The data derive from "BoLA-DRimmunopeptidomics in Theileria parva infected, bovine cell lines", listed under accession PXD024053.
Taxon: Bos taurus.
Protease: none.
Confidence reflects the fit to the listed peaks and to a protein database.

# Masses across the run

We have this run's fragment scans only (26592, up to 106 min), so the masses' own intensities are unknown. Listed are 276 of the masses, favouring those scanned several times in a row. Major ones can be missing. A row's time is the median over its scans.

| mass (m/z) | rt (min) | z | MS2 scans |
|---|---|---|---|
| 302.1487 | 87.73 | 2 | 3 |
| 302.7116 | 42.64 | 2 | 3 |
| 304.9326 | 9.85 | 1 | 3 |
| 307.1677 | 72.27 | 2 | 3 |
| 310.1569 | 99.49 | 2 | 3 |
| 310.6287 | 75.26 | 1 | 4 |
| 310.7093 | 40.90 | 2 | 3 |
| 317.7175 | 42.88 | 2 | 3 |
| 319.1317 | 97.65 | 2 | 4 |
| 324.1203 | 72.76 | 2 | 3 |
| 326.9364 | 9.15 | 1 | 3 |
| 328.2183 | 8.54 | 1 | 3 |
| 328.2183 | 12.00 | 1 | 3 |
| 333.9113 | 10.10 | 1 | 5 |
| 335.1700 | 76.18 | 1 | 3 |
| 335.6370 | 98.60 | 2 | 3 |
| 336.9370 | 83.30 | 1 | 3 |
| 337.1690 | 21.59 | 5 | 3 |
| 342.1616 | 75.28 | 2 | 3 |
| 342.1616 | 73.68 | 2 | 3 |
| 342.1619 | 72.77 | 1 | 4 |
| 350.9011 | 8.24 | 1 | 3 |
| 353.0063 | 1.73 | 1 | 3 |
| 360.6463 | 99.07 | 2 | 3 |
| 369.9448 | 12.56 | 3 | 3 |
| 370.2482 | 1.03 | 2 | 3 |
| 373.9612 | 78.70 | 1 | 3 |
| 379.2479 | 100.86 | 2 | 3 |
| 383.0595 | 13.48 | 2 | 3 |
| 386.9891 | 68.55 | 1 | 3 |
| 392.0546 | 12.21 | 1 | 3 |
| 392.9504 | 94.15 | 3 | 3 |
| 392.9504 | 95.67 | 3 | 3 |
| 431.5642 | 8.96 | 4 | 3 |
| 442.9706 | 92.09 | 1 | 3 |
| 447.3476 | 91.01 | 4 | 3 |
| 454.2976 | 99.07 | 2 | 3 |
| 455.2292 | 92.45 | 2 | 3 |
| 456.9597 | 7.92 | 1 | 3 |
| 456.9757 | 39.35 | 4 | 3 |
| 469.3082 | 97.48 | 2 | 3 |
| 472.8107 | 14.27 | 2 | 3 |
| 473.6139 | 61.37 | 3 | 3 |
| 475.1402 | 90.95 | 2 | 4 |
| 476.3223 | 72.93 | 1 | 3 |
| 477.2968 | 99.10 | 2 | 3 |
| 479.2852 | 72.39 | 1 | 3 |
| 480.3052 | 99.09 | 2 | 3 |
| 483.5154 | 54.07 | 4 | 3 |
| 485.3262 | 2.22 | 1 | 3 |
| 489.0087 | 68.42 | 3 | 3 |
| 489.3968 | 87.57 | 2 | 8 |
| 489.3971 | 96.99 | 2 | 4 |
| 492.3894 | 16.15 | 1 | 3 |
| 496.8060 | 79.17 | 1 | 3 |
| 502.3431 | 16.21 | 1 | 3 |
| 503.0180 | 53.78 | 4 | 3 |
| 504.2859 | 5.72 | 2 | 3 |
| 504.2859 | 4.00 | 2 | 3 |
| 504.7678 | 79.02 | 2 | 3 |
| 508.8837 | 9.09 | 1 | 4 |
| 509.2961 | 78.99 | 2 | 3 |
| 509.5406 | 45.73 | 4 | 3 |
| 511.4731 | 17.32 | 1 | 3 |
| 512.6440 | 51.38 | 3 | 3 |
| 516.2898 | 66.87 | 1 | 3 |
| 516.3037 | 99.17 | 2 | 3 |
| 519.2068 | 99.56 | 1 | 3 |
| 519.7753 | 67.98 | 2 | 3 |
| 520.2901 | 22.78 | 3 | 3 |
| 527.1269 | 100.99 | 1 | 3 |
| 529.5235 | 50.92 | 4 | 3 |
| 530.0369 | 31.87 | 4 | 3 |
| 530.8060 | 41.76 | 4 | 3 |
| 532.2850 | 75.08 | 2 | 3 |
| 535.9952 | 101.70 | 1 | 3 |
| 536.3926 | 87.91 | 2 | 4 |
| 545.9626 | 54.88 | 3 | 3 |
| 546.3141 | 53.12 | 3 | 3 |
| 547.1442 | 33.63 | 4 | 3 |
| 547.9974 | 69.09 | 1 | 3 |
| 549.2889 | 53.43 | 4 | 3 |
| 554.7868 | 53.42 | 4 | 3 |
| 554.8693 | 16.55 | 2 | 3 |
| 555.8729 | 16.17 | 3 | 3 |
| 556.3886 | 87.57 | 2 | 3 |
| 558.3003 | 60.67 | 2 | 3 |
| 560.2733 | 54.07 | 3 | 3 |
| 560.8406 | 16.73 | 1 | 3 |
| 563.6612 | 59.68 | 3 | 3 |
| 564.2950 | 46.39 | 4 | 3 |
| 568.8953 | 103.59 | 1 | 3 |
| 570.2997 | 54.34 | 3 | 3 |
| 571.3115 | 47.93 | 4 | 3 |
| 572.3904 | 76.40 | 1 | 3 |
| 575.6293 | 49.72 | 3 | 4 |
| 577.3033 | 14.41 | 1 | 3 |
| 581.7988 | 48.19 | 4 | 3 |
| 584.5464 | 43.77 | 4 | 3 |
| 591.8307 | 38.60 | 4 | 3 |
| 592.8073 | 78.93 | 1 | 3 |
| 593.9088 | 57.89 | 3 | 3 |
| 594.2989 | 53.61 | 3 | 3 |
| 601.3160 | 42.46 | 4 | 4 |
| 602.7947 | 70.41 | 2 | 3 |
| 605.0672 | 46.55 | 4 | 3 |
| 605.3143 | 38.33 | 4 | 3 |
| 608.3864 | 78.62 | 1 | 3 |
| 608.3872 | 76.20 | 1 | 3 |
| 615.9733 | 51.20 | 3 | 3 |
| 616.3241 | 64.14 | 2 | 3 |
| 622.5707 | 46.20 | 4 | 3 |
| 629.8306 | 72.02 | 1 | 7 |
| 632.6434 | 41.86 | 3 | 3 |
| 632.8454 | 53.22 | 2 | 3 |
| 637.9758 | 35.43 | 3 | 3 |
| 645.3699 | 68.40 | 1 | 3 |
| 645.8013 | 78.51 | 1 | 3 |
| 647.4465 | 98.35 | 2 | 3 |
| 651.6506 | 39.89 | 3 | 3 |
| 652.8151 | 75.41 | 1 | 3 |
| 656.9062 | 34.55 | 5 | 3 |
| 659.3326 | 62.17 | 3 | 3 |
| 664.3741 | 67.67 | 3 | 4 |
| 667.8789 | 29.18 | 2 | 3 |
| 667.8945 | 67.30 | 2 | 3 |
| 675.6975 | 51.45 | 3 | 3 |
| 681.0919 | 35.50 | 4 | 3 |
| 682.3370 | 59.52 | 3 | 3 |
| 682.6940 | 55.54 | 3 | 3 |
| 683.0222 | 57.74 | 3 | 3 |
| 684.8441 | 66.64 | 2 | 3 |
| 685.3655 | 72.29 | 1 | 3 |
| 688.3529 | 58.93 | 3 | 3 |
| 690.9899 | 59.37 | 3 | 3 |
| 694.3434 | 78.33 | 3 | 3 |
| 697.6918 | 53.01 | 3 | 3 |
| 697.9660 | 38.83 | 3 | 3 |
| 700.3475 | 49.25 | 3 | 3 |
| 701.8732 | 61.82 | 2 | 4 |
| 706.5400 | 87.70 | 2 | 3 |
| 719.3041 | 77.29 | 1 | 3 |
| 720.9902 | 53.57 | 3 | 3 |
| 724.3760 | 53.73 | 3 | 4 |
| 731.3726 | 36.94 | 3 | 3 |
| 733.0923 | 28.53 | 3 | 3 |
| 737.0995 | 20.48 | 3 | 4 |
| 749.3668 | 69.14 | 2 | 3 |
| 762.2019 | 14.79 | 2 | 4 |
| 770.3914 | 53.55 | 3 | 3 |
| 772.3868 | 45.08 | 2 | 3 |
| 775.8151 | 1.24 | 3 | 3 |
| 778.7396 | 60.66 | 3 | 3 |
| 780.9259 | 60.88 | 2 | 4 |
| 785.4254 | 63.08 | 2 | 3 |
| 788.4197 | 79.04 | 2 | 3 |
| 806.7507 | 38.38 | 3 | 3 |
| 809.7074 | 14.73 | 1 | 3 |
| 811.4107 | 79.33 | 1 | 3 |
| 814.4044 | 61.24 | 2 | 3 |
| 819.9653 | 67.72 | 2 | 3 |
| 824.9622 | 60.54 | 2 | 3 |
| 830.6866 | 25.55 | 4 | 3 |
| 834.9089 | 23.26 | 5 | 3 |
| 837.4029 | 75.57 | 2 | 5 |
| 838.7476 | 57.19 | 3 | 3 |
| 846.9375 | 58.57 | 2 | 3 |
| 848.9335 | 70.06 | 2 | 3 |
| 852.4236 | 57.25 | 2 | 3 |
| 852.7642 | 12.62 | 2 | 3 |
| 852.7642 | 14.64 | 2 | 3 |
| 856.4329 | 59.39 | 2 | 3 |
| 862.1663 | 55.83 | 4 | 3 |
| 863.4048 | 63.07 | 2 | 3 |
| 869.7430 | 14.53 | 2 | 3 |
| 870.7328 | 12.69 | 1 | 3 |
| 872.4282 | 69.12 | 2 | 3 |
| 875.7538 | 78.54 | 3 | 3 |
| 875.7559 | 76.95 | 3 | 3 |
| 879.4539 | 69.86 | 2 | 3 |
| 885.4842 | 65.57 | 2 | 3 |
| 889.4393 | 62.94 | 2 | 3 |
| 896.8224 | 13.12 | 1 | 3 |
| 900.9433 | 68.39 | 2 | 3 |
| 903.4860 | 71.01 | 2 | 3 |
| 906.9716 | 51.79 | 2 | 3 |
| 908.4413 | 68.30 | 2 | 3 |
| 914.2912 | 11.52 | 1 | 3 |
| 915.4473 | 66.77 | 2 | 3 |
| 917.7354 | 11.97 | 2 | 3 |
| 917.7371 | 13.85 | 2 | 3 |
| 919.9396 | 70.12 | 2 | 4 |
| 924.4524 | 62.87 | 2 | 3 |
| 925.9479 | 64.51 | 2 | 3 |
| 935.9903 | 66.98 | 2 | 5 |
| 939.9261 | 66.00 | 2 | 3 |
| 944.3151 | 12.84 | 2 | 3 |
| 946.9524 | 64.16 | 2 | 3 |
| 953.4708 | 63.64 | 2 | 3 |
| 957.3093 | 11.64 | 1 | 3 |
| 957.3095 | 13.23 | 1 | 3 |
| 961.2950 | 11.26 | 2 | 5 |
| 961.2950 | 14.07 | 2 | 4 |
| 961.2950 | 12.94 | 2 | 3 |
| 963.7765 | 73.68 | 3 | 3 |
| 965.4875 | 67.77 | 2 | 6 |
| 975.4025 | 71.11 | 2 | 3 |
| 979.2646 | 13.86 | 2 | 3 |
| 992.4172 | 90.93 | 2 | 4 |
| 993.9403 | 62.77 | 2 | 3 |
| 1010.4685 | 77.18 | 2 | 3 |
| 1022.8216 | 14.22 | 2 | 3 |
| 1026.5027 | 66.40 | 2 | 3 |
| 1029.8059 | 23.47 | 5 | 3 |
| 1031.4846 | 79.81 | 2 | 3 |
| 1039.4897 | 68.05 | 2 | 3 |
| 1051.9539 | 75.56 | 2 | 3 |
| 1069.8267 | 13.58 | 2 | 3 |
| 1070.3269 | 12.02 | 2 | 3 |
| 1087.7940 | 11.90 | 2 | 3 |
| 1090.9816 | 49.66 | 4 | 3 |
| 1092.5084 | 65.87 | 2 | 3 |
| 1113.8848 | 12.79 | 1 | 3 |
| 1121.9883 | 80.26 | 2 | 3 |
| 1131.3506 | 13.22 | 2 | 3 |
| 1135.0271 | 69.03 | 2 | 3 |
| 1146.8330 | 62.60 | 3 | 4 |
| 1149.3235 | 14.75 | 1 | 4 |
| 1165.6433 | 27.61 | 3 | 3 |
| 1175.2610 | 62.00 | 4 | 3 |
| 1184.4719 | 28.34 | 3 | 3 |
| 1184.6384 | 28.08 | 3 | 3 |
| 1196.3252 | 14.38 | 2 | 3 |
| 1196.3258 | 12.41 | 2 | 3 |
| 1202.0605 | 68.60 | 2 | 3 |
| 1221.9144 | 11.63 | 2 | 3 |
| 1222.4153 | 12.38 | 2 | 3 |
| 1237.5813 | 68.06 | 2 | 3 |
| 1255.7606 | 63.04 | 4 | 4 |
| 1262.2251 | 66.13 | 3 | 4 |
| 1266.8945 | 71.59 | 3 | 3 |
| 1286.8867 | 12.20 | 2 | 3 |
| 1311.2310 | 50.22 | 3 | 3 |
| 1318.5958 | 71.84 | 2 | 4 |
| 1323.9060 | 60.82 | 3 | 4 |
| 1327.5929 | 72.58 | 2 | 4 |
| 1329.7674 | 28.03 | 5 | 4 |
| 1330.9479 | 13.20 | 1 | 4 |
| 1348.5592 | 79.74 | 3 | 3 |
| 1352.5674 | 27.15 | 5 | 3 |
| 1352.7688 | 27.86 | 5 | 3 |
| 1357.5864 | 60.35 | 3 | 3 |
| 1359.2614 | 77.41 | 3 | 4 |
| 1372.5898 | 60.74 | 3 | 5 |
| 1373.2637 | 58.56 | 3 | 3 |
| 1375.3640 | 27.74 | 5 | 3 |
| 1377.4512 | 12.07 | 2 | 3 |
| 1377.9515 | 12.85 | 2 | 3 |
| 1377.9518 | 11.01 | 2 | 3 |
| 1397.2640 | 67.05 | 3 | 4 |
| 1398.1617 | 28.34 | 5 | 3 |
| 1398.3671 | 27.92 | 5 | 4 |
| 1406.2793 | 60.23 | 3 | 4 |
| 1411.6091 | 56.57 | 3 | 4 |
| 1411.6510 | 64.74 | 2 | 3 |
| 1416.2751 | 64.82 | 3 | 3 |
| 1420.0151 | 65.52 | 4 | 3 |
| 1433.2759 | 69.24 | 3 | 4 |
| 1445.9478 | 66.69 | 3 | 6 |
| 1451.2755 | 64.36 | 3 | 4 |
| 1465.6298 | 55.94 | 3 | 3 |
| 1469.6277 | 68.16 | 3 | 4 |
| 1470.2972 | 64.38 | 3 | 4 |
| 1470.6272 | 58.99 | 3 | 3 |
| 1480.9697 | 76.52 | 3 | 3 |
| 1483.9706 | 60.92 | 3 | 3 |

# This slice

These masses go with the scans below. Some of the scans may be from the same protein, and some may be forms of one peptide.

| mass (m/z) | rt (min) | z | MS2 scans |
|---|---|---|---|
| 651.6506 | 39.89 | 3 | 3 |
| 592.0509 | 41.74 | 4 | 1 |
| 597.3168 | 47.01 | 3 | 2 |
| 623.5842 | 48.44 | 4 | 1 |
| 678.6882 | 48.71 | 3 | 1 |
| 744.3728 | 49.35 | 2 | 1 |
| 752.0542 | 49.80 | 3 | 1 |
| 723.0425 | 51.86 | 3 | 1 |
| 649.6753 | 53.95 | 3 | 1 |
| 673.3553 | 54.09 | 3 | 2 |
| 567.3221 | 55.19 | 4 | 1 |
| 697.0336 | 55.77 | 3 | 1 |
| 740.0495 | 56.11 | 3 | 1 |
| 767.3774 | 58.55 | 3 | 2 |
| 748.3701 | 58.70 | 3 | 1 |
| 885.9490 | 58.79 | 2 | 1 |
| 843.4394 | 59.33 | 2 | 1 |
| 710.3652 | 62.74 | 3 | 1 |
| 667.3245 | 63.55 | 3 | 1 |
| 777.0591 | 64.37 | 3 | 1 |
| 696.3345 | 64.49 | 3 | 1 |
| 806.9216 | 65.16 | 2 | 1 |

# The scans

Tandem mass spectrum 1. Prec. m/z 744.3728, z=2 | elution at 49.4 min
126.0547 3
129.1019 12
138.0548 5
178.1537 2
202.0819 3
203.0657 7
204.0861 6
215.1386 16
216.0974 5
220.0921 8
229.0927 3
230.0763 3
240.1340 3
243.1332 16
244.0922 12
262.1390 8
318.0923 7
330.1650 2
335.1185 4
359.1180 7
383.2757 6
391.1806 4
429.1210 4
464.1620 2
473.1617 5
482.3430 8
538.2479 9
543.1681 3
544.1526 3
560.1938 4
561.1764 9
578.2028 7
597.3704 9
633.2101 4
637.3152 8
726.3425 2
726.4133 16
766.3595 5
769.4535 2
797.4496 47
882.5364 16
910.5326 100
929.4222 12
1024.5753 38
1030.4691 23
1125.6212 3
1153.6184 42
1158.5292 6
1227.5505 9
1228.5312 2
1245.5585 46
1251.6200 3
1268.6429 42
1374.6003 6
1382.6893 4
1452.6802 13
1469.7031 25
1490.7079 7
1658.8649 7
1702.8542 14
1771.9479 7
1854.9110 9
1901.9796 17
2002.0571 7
Likeliest peptide: RLIVDEAINEDNS (confident)
Protein: Transitional endoplasmic reticulum ATPase (VCP, Q3ZBT1)
Explained peaks:
y2-H2O	202.0819
y2-NH3	203.0657
NE-CO internal	216.0974
y2	220.0921
DN internal	230.0763
NE internal	244.0922
y3-NH3	318.0923
y3	335.1185
NED internal	359.1180
b3	383.2757
y4	464.1620
NEDN internal	473.1617
b4	482.3430
y5-H2O	560.1938
y5-NH3	561.1764
y5	578.2028
b5	597.3704
b6	726.4133
a7	769.4535
b7	797.4496
a8	882.5364
b8	910.5326
b9	1024.5753
a10	1125.6212
b10	1153.6184
b11-NH3	1251.6200
b11	1268.6429
b12	1382.6893

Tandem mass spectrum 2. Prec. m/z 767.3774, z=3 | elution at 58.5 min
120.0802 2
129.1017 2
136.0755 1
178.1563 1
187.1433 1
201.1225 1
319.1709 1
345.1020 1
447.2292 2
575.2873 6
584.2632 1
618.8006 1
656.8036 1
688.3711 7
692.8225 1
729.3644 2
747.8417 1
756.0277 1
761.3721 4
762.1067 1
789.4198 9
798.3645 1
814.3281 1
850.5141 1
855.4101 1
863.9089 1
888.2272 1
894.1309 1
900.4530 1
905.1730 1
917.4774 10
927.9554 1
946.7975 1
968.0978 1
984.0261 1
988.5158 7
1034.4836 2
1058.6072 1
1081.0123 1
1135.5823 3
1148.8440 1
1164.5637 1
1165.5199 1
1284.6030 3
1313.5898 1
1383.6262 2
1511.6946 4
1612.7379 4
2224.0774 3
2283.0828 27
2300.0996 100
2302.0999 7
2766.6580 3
Likeliest peptide: DNDIRKYEMFAQTLQQSRG (confident)
Protein: Transitional endoplasmic reticulum ATPase (VCP, Q3ZBT1)
Explained peaks:
imm F	120.0802
imm Y	136.0755
y3	319.1709
b3	345.1020
y4	447.2292
y5	575.2873
b10^2	656.8036
y6	688.3711
b12-NH3^2	747.8417
p-H2O^3	761.3721
y7	789.4198
b13-NH3^2	798.3645
y8-NH3	900.4530
y8	917.4774
y9	988.5158
b8	1034.4836
y10	1135.5823
b9	1165.5199
b11	1383.6262
b12	1511.6946
b13	1612.7379
p	2300.0996

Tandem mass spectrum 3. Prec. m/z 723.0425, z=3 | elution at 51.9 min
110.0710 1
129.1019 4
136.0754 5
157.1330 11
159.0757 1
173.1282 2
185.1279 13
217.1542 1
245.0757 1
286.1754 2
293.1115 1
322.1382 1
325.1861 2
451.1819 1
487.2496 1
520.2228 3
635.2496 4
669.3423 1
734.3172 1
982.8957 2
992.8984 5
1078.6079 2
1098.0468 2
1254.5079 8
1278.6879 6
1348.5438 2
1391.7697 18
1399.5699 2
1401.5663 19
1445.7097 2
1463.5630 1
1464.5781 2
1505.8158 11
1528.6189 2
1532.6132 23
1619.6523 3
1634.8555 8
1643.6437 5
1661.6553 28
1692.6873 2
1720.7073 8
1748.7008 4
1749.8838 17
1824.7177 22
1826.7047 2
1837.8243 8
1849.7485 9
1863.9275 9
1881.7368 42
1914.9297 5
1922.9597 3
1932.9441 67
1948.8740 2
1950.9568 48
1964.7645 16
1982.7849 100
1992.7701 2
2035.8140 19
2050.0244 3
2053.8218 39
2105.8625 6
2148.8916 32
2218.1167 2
Likeliest peptide: NRPNRLIVDEAINEDNSVV (confident)
Protein: Transitional endoplasmic reticulum ATPase (VCP, Q3ZBT1)
Explained peaks:
y2	217.1542
y3-H2O	286.1754
b9	1078.6079
b11	1278.6879
b12	1391.7697
b13	1505.8158
b14	1634.8555
b15	1749.8838
b16	1863.9275
a17	1922.9597
b17-H2O	1932.9441
b17	1950.9568
b18	2050.0244

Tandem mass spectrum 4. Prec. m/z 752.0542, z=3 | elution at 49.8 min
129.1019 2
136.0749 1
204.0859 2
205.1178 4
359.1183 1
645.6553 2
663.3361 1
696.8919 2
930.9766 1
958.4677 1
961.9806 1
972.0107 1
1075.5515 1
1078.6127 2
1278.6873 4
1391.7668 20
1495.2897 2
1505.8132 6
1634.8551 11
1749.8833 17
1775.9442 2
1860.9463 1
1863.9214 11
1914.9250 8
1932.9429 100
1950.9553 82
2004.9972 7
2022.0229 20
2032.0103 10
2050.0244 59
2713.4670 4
Compared with scan 3, this peptide measures about 87.04 Da heavier. Shared peaks include scan 3's b11, b12, b13, b14, b15, b16, b17 and b18.
Likeliest peptide: NRPNRLIVDEAINEDNSVVS (fairly confident)
Protein: Transitional endoplasmic reticulum ATPase (VCP, Q3ZBT1)
Explained peaks:
y2	205.1178
NED internal	359.1183
b9	1078.6127
b11	1278.6873
b12	1391.7668
b13	1505.8132
b14	1634.8551
b15	1749.8833
b16	1863.9214
b17-H2O	1932.9429
b17	1950.9553
a18	2022.0229
b18-H2O	2032.0103
b18	2050.0244

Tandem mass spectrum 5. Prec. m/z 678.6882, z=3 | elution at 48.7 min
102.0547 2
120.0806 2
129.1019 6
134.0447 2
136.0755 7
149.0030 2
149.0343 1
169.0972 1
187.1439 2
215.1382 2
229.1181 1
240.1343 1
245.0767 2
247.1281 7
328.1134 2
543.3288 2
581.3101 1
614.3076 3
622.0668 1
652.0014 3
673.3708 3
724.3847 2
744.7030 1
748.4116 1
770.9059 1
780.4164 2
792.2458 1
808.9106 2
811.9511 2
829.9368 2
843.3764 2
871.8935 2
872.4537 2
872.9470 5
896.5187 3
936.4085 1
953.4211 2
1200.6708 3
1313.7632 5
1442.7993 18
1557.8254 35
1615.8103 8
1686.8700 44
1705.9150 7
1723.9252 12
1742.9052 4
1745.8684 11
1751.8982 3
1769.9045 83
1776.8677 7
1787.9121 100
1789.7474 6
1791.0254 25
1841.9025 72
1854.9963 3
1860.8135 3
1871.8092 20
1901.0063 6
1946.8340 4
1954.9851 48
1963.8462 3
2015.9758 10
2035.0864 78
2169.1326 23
Likeliest peptide: AIRKKM[+15.9949]DLIDLEDETID (confident)
Protein: Transitional endoplasmic reticulum ATPase (VCP, Q3ZBT1)
Explained peaks:
imm E	102.0547
y1	134.0447
TI-CO internal	187.1439
TI internal	215.1382
y2-H2O	229.1181
ED internal	245.0767
y2	247.1281
b9^2	543.3288
b13-NH3^2	770.9059
b10	1200.6708
b11	1313.7632
b12	1442.7993
b13	1557.8254
b14	1686.8700
b15-CH4SO	1723.9252
b15-H2O	1769.9045
b15	1787.9121
b16	1901.0063

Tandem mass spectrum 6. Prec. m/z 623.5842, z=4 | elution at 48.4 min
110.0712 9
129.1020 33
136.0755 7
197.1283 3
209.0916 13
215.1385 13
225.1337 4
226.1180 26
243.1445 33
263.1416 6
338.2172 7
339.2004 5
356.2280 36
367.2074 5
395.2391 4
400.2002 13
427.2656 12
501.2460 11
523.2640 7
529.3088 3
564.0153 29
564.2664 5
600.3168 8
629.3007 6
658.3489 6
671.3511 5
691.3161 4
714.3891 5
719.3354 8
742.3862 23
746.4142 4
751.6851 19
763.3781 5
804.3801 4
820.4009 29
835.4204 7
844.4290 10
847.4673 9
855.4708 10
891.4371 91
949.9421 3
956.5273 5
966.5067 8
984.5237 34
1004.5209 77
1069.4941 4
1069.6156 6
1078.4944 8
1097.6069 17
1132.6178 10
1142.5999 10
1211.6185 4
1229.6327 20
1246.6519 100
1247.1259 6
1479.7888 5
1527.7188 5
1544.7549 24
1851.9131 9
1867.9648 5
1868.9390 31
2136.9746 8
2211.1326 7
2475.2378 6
Likeliest peptide: unknown

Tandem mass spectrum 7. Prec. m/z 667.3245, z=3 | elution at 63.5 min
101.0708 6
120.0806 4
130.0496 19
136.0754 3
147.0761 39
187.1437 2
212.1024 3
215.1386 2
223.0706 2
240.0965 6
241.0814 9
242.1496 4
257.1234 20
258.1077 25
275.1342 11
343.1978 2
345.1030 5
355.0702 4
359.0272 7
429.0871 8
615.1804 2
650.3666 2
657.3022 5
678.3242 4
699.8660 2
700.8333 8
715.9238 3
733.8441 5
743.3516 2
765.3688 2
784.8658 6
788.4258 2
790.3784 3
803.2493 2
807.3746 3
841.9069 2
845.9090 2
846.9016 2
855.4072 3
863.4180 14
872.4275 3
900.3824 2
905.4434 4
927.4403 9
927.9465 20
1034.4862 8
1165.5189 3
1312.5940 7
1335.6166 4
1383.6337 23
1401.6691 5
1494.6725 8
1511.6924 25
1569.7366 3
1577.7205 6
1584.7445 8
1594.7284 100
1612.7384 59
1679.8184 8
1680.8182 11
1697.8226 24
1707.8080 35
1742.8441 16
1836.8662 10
Relative to scan 2, this peptide measures about 300.16 Da lighter. Shared peaks include scan 2's b3, b8, b9, b11, b12 and b13. Moved by the same mass: scan 2's y4 to 147.0761 (y1 here), y5 to 275.1342 (y2 here).
Likeliest peptide: DNDIRKYEMFAQTLQQ (confident)
Protein: Transitional endoplasmic reticulum ATPase (VCP, Q3ZBT1)
Explained peaks:
imm Q	101.0708
imm F	120.0806
y1-NH3	130.0496
imm Y	136.0754
y1	147.0761
TL-CO internal	187.1437
TL internal	215.1386
LQ internal	242.1496
y2-H2O	257.1234
y2-NH3	258.1077
y2	275.1342
QTL internal	343.1978
b3	345.1030
b14^2	863.4180
b7	905.4434
b15^2	927.4403
b8	1034.4862
b9	1165.5189
b10	1312.5940
b11	1383.6337
b12-NH3	1494.6725
b12	1511.6924
a13	1584.7445
b13-H2O	1594.7284
b13	1612.7384
b14-H2O	1707.8080
b15-NH3	1836.8662

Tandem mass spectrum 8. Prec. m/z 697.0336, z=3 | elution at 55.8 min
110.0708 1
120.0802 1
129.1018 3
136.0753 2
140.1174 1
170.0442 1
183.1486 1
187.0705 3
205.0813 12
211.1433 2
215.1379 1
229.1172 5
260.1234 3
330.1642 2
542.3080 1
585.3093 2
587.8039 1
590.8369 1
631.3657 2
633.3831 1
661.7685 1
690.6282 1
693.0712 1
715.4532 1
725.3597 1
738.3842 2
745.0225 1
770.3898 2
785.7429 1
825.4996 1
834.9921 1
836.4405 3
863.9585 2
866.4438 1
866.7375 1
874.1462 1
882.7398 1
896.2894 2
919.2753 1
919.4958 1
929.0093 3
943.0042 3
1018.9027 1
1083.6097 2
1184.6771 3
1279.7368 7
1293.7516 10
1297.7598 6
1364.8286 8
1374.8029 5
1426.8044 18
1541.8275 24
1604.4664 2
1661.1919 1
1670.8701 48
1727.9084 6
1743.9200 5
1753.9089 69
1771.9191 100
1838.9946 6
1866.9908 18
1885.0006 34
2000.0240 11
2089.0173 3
Likeliest peptide: AIRKKMDLIDLEDETIDA (fairly confident)
Protein: Transitional endoplasmic reticulum ATPase (VCP, Q3ZBT1)
Explained peaks:
y2-H2O	187.0705
y2	205.0813
TI internal	215.1379
DL internal	229.1172
TID internal	330.1642
b16^2	943.0042
b10	1184.6771
b11	1297.7598
b12	1426.8044
b13	1541.8275
b14	1670.8701
a15	1743.9200
b15-H2O	1753.9089
b15	1771.9191
b16-H2O	1866.9908
b16	1885.0006
b17	2000.0240

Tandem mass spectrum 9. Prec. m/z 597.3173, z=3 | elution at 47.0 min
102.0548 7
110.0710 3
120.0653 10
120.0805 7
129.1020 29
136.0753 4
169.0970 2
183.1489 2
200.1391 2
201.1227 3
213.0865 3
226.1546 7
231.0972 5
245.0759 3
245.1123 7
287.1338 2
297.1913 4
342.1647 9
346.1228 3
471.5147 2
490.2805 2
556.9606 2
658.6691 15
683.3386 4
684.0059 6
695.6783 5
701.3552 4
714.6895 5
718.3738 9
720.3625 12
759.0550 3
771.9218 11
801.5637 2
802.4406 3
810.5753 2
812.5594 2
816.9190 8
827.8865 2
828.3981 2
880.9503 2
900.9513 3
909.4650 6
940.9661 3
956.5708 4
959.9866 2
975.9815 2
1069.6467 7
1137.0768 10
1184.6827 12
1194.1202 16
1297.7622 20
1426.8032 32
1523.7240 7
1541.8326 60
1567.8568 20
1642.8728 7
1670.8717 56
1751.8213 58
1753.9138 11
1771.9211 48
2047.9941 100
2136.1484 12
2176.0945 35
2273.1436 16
Compared with scan 8, this peptide measures about 299.15 Da lighter. Recurring here: scan 8's b10, b11, b12, b13 and b14.
Likeliest peptide: AIRKKMDLIDLEDET (confident)
Protein: Transitional endoplasmic reticulum ATPase (VCP, Q3ZBT1)
Explained peaks:
y1-H2O	102.0548
y1	120.0653
y2-H2O	231.0972
y3-H2O	346.1228
b8	956.5708
b9	1069.6467
b10	1184.6827
b11	1297.7622
b12	1426.8032
b13	1541.8326
a14	1642.8728
b14	1670.8717
Looks chimeric with: LPKPAKPMSQMRMATPMLMRA/4 at m/z 597.32, with y4 490.2805, y6 718.3738, y13 1523.7240, y15 1751.8213, y18 2047.9941, y19 2176.0945, y20 2273.1436

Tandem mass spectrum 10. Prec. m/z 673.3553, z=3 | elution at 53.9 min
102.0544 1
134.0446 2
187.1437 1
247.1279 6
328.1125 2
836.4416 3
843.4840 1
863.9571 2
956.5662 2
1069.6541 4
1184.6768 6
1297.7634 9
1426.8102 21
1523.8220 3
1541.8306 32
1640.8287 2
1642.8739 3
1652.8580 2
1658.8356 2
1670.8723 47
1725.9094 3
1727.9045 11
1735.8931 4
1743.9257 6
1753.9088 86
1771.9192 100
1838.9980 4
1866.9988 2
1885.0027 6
Compared with scan 5, this peptide measures about 16.00 Da lighter. The peaks in common include scan 5's y1 and y2. Shifted by that mass: that scan's b10 to 1184.6768, b11 to 1297.7634, b12 to 1426.8102, b13 to 1541.8306, b14 to 1670.8723.
Likeliest peptide: AIRKKMDLIDLEDETID (confident)
Protein: Transitional endoplasmic reticulum ATPase (VCP, Q3ZBT1)
Explained peaks:
imm E	102.0544
y1	134.0446
y2	247.1279
b7	843.4840
b8	956.5662
b9	1069.6541
b10	1184.6768
b11	1297.7634
b12	1426.8102
b13-H2O	1523.8220
b13	1541.8306
a14	1642.8739
b14-H2O	1652.8580
b14	1670.8723
a15	1743.9257
b15-H2O	1753.9088
b15	1771.9192
b16-H2O	1866.9988
b16	1885.0027

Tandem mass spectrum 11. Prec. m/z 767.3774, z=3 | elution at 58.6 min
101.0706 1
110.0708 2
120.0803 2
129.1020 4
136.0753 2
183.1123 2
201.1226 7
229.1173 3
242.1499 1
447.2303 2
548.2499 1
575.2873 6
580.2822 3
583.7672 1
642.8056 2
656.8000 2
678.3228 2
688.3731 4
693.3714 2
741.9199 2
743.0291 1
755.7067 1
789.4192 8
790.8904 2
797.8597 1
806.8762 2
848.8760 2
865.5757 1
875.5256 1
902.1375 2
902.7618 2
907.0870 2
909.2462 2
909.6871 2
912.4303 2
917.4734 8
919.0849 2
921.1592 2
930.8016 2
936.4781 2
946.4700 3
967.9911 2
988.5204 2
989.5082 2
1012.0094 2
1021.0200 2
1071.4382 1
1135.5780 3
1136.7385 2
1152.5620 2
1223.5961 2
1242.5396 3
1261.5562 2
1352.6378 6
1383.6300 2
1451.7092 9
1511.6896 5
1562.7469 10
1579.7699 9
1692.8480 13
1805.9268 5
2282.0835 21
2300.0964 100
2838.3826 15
The same precursor as scan 2 and at about the same time. Recurring here: that scan's b12, y4, y5, y6, y7, y8, y9 and y10.
Likeliest peptide: DNDIRKYEMFAQTLQQSRG (fairly confident)
Protein: Transitional endoplasmic reticulum ATPase (VCP, Q3ZBT1)
Explained peaks:
imm Q	101.0706
imm F	120.0803
imm Y	136.0753
y4	447.2303
y5	575.2873
b10^2	656.8000
y6	688.3731
y7	789.4192
b13-H2O^2	797.8597
b13^2	806.8762
y8	917.4734
y9	988.5204
y10	1135.5780
b11	1383.6300
b12	1511.6896
p	2300.0964

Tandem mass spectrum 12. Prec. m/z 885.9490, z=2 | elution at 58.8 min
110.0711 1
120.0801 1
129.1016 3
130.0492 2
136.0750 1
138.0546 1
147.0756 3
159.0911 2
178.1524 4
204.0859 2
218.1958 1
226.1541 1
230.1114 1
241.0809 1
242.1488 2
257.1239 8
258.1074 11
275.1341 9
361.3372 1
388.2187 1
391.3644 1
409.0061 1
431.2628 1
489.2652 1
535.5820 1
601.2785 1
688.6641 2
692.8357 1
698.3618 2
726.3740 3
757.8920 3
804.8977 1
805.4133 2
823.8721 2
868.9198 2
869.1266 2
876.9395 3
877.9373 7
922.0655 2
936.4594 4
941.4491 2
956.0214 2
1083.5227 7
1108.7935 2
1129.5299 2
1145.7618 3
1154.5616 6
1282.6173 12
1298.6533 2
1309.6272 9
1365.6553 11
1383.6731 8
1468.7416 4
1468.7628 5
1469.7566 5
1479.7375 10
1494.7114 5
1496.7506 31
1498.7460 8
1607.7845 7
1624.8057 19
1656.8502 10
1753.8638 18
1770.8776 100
Compared with scan 7, the neutral mass is about 229.07 Da lighter. Recurring here: that scan's y1 and y2. Shifted by that mass: scan 7's b8 to 805.4133 (b6 here), b9 to 936.4594 (b7 here), b10 to 1083.5227 (b8 here), b11 to 1154.5616 (b9 here), b12 to 1282.6173 (b10 here).
Likeliest peptide: DIRKYEMFAQTLQQ (confident)
Protein: Transitional endoplasmic reticulum ATPase (VCP, Q3ZBT1)
Explained peaks:
imm F	120.0801
y1-NH3	130.0492
imm Y	136.0750
y1	147.0756
y2-H2O	257.1239
y2-NH3	258.1074
y2	275.1341
y3	388.2187
y4	489.2652
b6	805.4133
p-H2O^2	876.9395
b7	936.4594
b8	1083.5227
b9	1154.5616
b10	1282.6173
b11-H2O	1365.6553
b11	1383.6731
a12	1468.7628
a12 M+1	1469.7566
b12-NH3	1479.7375
b12	1496.7506
b13-NH3	1607.7845
b13	1624.8057
p	1770.8776

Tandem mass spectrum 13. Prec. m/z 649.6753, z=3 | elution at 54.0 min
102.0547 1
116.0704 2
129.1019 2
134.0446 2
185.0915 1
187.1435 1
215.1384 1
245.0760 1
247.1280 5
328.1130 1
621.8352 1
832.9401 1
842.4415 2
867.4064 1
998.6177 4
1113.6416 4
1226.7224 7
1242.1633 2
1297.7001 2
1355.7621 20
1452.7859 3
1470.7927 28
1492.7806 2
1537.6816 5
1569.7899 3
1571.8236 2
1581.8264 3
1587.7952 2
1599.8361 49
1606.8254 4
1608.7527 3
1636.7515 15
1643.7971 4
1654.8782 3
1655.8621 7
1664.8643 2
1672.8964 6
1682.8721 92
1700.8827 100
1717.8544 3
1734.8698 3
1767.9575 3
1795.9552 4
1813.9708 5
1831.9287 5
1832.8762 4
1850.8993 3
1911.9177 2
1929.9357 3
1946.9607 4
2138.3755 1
Relative to scan 10, this peptide measures about 71.04 Da lighter. Recurring here: that scan's y1 and y2. Moved by the same mass: scan 10's b9 to 998.6177 (b8 here), b10 to 1113.6416 (b9 here), b11 to 1226.7224 (b10 here), b12 to 1355.7621 (b11 here), b13 to 1470.7927 (b12 here).
Likeliest peptide: IRKKMDLIDLEDETID (confident)
Protein: Transitional endoplasmic reticulum ATPase (VCP, Q3ZBT1)
Explained peaks:
imm E	102.0547
y1	134.0446
TI-CO internal	187.1435
TI internal	215.1384
ED internal	245.0760
y2	247.1280
b8	998.6177
b9	1113.6416
b10	1226.7224
b11	1355.7621
b12-H2O	1452.7859
b12	1470.7927
b13-H2O	1581.8264
b13	1599.8361
a14	1672.8964
b14-H2O	1682.8721
b14	1700.8827
b15-H2O	1795.9552
b15	1813.9708

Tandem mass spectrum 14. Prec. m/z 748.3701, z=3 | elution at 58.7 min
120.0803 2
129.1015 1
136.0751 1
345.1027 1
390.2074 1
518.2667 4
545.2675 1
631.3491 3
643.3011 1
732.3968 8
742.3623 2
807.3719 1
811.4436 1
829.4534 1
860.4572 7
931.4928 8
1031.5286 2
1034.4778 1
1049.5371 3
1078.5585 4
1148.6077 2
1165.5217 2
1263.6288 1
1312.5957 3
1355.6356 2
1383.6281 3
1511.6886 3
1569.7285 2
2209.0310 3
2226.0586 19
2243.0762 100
Compared with scan 2, the neutral mass is about 57.02 Da lighter. The peaks in common include that scan's b3, b8, b9, b11 and b12. Shifted by that mass: scan 2's y4 to 390.2074 (y3 here), y5 to 518.2667 (y4 here), y6 to 631.3491 (y5 here), y7 to 732.3968 (y6 here), y8 to 860.4572 (y7 here).
Likeliest peptide: DNDIRKYEMFAQTLQQSR (confident)
Protein: Transitional endoplasmic reticulum ATPase (VCP, Q3ZBT1)
Explained peaks:
imm F	120.0803
imm Y	136.0751
b3	345.1027
y3	390.2074
y4	518.2667
y5	631.3491
y6	732.3968
p-H2O^3	742.3623
y7	860.4572
y8	931.4928
b8	1034.4778
y9	1078.5585
b9	1165.5217
b10	1312.5957
a11	1355.6356
b11	1383.6281
b12	1511.6886
p	2243.0762
Looks chimeric with: EPRFISVGYVDDT/2 at m/z 749.37, with b7 829.4534, b9 1049.5371, b10 1148.6077, b11 1263.6288

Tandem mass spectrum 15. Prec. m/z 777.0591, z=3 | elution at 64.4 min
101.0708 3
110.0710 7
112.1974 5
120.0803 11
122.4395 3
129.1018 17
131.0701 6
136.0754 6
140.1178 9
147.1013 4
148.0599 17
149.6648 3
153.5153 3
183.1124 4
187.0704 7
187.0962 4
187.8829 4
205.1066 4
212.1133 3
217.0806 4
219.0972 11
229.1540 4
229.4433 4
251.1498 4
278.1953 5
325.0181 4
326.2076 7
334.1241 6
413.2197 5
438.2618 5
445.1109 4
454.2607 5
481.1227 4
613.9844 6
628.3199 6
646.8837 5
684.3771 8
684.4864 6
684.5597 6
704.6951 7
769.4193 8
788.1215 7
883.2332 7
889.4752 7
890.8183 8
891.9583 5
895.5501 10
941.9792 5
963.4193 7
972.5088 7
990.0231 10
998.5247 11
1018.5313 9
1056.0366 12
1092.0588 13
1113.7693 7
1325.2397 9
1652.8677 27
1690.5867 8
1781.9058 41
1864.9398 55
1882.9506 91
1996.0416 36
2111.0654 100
Likeliest peptide: [-17.0265]-QAIRKKMDLIDLEDETIDAE (fairly confident)
Protein: Transitional endoplasmic reticulum ATPase (VCP, Q3ZBT1)
Explained peaks:
imm Q	101.0708
y1	148.0599
DA internal	187.0704
y2	219.0972
y3	334.1241
b13^2	769.4193
b16^2	941.9792
b17^2	998.5247
b18^2	1056.0366
b14	1652.8677
b15	1781.9058
b16-H2O	1864.9398
b16	1882.9506
b17	1996.0416
b18	2111.0654

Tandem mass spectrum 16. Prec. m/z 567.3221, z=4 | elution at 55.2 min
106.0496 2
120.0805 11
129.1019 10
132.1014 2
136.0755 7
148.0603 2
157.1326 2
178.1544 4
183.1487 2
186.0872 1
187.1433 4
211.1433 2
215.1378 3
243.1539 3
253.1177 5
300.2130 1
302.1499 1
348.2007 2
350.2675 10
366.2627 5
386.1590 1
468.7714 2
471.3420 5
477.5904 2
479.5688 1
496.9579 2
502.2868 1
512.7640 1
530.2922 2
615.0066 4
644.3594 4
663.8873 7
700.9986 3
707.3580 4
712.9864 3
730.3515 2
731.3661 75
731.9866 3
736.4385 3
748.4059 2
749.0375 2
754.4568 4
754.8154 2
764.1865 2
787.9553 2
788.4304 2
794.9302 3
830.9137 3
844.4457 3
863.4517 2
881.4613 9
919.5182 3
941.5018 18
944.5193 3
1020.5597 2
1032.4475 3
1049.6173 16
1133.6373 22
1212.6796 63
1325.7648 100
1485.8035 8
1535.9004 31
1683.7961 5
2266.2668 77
Likeliest peptide: RPGRLDQLIYIPLPDEKSR (fairly confident)
Protein: Transitional endoplasmic reticulum ATPase (VCP, Q3ZBT1)
Explained peaks:
imm Y	136.0755
IP-CO internal	183.1487
IP internal	211.1433
b6^2	348.2007
b8^2	468.7714
y6	731.3661
y7	844.4457
y8	941.5018
b9	1049.6173
p^2	1133.6373
b10	1212.6796
b11	1325.7648
b13	1535.9004
p	2266.2668

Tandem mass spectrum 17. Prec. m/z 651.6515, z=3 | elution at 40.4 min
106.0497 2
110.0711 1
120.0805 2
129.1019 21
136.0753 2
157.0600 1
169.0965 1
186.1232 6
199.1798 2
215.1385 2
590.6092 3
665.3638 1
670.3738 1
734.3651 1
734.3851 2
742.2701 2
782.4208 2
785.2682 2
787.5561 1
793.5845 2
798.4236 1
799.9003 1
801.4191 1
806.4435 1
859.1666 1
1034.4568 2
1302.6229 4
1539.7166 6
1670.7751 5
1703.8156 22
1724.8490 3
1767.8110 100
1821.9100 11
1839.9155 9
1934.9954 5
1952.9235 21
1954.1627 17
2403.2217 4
Likeliest peptide: none found

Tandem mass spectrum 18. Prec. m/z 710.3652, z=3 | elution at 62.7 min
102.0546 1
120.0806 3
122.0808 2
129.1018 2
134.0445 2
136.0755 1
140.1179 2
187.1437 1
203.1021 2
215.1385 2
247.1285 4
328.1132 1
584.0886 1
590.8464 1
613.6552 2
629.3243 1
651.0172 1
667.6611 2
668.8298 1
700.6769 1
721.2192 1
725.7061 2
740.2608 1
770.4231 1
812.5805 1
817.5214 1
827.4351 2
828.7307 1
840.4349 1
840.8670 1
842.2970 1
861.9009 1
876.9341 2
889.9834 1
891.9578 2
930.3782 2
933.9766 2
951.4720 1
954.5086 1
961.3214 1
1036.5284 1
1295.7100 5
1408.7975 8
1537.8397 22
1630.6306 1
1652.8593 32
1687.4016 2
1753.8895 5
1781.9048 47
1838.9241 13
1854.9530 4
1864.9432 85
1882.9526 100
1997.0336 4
Compared with scan 15, this peptide measures about 200.08 Da lighter. Shared peaks include that scan's b14, b15 and b16. Moved by the same mass: scan 15's y3 to 134.0445 (y1 here).
Likeliest peptide: [-17.0265]-QAIRKKMDLIDLEDETID (confident)
Protein: Transitional endoplasmic reticulum ATPase (VCP, Q3ZBT1)
Explained peaks:
imm E	102.0546
y1	134.0445
TI-CO internal	187.1437
TI internal	215.1385
y2	247.1285
b10^2	590.8464
b8	954.5086
b11	1295.7100
b12	1408.7975
b13	1537.8397
b14	1652.8593
b15	1781.9048
a16	1854.9530
b16-H2O	1864.9432
b16	1882.9526

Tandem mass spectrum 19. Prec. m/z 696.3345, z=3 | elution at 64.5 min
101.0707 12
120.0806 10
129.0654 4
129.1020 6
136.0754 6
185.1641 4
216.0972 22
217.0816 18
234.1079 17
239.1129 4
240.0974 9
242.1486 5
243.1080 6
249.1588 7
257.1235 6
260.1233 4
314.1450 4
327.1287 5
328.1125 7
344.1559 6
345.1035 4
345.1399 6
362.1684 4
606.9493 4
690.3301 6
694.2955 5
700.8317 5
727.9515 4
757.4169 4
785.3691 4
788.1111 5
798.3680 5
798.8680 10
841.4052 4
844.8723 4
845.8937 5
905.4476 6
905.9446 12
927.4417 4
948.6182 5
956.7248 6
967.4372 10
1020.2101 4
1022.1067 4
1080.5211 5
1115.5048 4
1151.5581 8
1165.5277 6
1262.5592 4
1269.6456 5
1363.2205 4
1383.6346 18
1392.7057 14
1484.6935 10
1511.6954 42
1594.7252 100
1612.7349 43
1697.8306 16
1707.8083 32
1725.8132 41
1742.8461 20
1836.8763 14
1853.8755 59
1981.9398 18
Against scan 7, this peptide measures about 87.03 Da heavier. Shared peaks include that scan's b3, b7, b9, b11, b12, b13 and b15^2. Shifted by that mass: that scan's y1 to 234.1079 (y2 here), y2 to 362.1684 (y3 here).
Likeliest peptide: DNDIRKYEMFAQTLQQS (confident)
Protein: Transitional endoplasmic reticulum ATPase (VCP, Q3ZBT1)
Explained peaks:
imm Q	101.0707
imm F	120.0806
imm Y	136.0754
y2-H2O	216.0972
y2-NH3	217.0816
y2	234.1079
LQ internal	242.1486
QQ internal	257.1235
y3-H2O	344.1559
b3	345.1035
y3-NH3	345.1399
y3	362.1684
p-H2O^3	690.3301
b13-NH3^2	798.3680
b7	905.4476
b15^2	927.4417
b9	1165.5277
b11	1383.6346
b12	1511.6954
b13-H2O	1594.7252
b13	1612.7349
a14	1697.8306
b14-H2O	1707.8083
b14	1725.8132
b15-NH3	1836.8763
b15	1853.8755
b16	1981.9398

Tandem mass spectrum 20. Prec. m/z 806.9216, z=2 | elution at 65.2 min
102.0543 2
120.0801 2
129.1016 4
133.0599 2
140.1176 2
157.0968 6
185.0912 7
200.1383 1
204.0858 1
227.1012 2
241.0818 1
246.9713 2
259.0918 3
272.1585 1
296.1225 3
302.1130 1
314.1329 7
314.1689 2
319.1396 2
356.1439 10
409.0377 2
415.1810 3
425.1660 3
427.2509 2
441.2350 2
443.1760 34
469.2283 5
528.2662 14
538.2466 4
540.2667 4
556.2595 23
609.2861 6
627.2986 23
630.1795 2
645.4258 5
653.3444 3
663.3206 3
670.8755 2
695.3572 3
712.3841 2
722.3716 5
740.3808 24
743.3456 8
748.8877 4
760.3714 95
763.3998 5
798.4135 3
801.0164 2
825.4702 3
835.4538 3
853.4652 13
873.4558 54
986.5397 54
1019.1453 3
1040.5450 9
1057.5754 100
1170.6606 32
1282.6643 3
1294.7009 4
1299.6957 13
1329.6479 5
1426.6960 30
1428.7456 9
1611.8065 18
Likeliest peptide: SPEEIALLPRTSWN (confident)
Protein: 5-formyltetrahydrofolate cyclo-ligase (MTHFS, Q1RMT3)
Explained peaks:
imm E	102.0543
y1	133.0599
a2	157.0968
b2	185.0912
PE internal	227.1012
EE-H2O internal	241.0818
EE internal	259.0918
b3-H2O	296.1225
y2-NH3	302.1130
b3	314.1329
EIA internal	314.1689
y2	319.1396
PEE internal	356.1439
a4	415.1810
b4-H2O	425.1660
EIAL internal	427.2509
b4	443.1760
PEEI internal	469.2283
a5	528.2662
b5-H2O	538.2466
PEEIA internal	540.2667
b5	556.2595
b6-H2O	609.2861
b6	627.2986
PEEIAL internal	653.3444
y5	663.3206
a7	712.3841
b7-H2O	722.3716
b7	740.3808
y6-NH3	743.3456
y6	760.3714
y13^2	763.3998
a8	825.4702
b8-H2O	835.4538
b8	853.4652
y7	873.4558
y8	986.5397
y9-NH3	1040.5450
y9	1057.5754
y10	1170.6606
b12	1294.7009
y11	1299.6957
y12	1428.7456

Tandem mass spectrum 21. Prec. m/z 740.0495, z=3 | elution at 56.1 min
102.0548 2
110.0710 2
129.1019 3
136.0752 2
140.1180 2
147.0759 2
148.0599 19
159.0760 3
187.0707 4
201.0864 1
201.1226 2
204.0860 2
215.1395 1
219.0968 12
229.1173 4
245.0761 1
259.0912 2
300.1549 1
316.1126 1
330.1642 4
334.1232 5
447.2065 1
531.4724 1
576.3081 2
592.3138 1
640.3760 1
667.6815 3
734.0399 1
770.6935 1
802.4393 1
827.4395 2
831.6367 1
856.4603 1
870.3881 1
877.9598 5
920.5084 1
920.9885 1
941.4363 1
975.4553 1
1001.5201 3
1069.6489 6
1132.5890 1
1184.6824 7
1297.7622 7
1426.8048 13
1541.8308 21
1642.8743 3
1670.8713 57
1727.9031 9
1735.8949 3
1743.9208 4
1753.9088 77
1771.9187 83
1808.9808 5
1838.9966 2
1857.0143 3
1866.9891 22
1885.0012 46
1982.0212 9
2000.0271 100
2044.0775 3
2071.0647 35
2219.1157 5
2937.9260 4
Relative to scan 8, the neutral mass is about 129.05 Da heavier. Recurring here: scan 8's b10, b11, b12, b13, b14, b15, b16 and b17. Moved by the same mass: scan 8's y2 to 334.1232 (y3 here).
Likeliest peptide: AIRKKMDLIDLEDETIDAE (confident)
Protein: Transitional endoplasmic reticulum ATPase (VCP, Q3ZBT1)
Explained peaks:
imm E	102.0548
y1	148.0599
DA-CO internal	159.0760
DA internal	187.0707
y2-H2O	201.0864
DL-CO internal	201.1226
TI internal	215.1395
y2	219.0968
DL internal	229.1173
ED internal	245.0761
IDA internal	300.1549
y3-H2O	316.1126
TID internal	330.1642
y3	334.1232
y4	447.2065
b11-H2O^2	640.3760
p-H2O^3	734.0399
b9	1069.6489
b10	1184.6824
b11	1297.7622
b12	1426.8048
b13	1541.8308
a14	1642.8743
b14	1670.8713
a15	1743.9208
b15-H2O	1753.9088
b15	1771.9187
a16	1857.0143
b16-H2O	1866.9891
b16	1885.0012
b17-H2O	1982.0212
b17	2000.0271
b18	2071.0647

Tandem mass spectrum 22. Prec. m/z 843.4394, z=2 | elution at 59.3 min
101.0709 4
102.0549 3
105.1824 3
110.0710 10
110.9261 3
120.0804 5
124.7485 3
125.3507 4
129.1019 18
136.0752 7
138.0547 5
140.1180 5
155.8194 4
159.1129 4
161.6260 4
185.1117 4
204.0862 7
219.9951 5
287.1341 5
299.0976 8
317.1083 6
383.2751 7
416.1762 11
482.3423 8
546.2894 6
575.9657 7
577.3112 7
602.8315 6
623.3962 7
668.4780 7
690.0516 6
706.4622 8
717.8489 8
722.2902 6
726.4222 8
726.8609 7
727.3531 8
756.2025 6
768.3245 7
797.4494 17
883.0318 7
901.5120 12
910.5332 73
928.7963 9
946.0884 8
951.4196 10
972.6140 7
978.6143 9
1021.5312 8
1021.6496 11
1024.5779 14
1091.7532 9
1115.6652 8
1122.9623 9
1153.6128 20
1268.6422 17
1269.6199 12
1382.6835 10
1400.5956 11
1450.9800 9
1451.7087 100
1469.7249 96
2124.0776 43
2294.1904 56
Compared with scan 1, this peptide measures about 198.13 Da heavier. Recurring here: that scan's b3, b4, b7, b8, b9, b10, b11 and b12.
Likeliest peptide: RLIVDEAINEDNSVV (confident)
Protein: Transitional endoplasmic reticulum ATPase (VCP, Q3ZBT1)
Explained peaks:
imm E	102.0549
DNS-H2O internal	299.0976
DNS internal	317.1083
b3	383.2751
DNSV internal	416.1762
b4	482.3423
b10^2	577.3112
b7	797.4494
b8	910.5332
b9	1024.5779
b10	1153.6128
b11	1268.6422
b12	1382.6835
b13-H2O	1451.7087
b13	1469.7249

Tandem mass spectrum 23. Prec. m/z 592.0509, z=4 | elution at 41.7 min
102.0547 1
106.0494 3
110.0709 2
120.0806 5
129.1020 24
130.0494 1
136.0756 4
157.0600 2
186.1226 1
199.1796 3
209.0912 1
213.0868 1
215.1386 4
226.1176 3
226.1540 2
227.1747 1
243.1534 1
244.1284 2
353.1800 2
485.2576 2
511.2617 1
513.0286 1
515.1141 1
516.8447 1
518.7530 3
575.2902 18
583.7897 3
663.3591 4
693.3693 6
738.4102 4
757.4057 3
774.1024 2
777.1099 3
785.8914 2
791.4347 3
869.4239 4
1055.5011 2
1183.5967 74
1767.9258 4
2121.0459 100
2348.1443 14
Likeliest peptide: no peptide assigned

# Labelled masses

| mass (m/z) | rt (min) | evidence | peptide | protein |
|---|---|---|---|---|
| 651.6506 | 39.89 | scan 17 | unknown | - |
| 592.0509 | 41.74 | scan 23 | unknown | - |
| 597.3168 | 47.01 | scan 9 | AIRKKMDLIDLEDET | VCP |
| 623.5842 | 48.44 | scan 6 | unknown | - |
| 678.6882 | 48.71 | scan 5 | AIRKKM[+15.9949]DLIDLEDETID | VCP |
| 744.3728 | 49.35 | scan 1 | RLIVDEAINEDNS | VCP |
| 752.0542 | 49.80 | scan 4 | NRPNRLIVDEAINEDNSVVS | VCP |
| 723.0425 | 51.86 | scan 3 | NRPNRLIVDEAINEDNSVV | VCP |
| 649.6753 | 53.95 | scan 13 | IRKKMDLIDLEDETID | VCP |
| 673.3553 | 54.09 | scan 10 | AIRKKMDLIDLEDETID | VCP |
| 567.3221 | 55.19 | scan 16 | RPGRLDQLIYIPLPDEKSR | VCP |
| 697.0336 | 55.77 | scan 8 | AIRKKMDLIDLEDETIDA | VCP |
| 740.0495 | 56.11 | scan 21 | AIRKKMDLIDLEDETIDAE | VCP |
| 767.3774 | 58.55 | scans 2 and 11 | DNDIRKYEMFAQTLQQSRG | VCP |
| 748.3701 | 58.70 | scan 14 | DNDIRKYEMFAQTLQQSR | VCP |
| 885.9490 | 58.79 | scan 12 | DIRKYEMFAQTLQQ | VCP |
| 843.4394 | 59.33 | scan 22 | RLIVDEAINEDNSVV | VCP |
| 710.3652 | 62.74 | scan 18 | [-17.0265]-QAIRKKMDLIDLEDETID | VCP |
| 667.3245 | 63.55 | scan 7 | DNDIRKYEMFAQTLQQ | VCP |
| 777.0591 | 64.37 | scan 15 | [-17.0265]-QAIRKKMDLIDLEDETIDAE | VCP |
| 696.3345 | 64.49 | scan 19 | DNDIRKYEMFAQTLQQS | VCP |
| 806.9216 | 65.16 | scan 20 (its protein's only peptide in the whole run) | SPEEIALLPRTSWN | MTHFS (rests on one peptide) |

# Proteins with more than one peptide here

- Scans 1, 2, 3, 4, 5, 7, 8, 9, 10, 11, 12, 13, 14, 15, 16, 18, 19, 21 and 22: 17 peptides of Transitional endoplasmic reticulum ATPase (VCP, Q3ZBT1). These scans cover residues 21-40, 421-440, 635-653 and 749-767 of its 806 residues.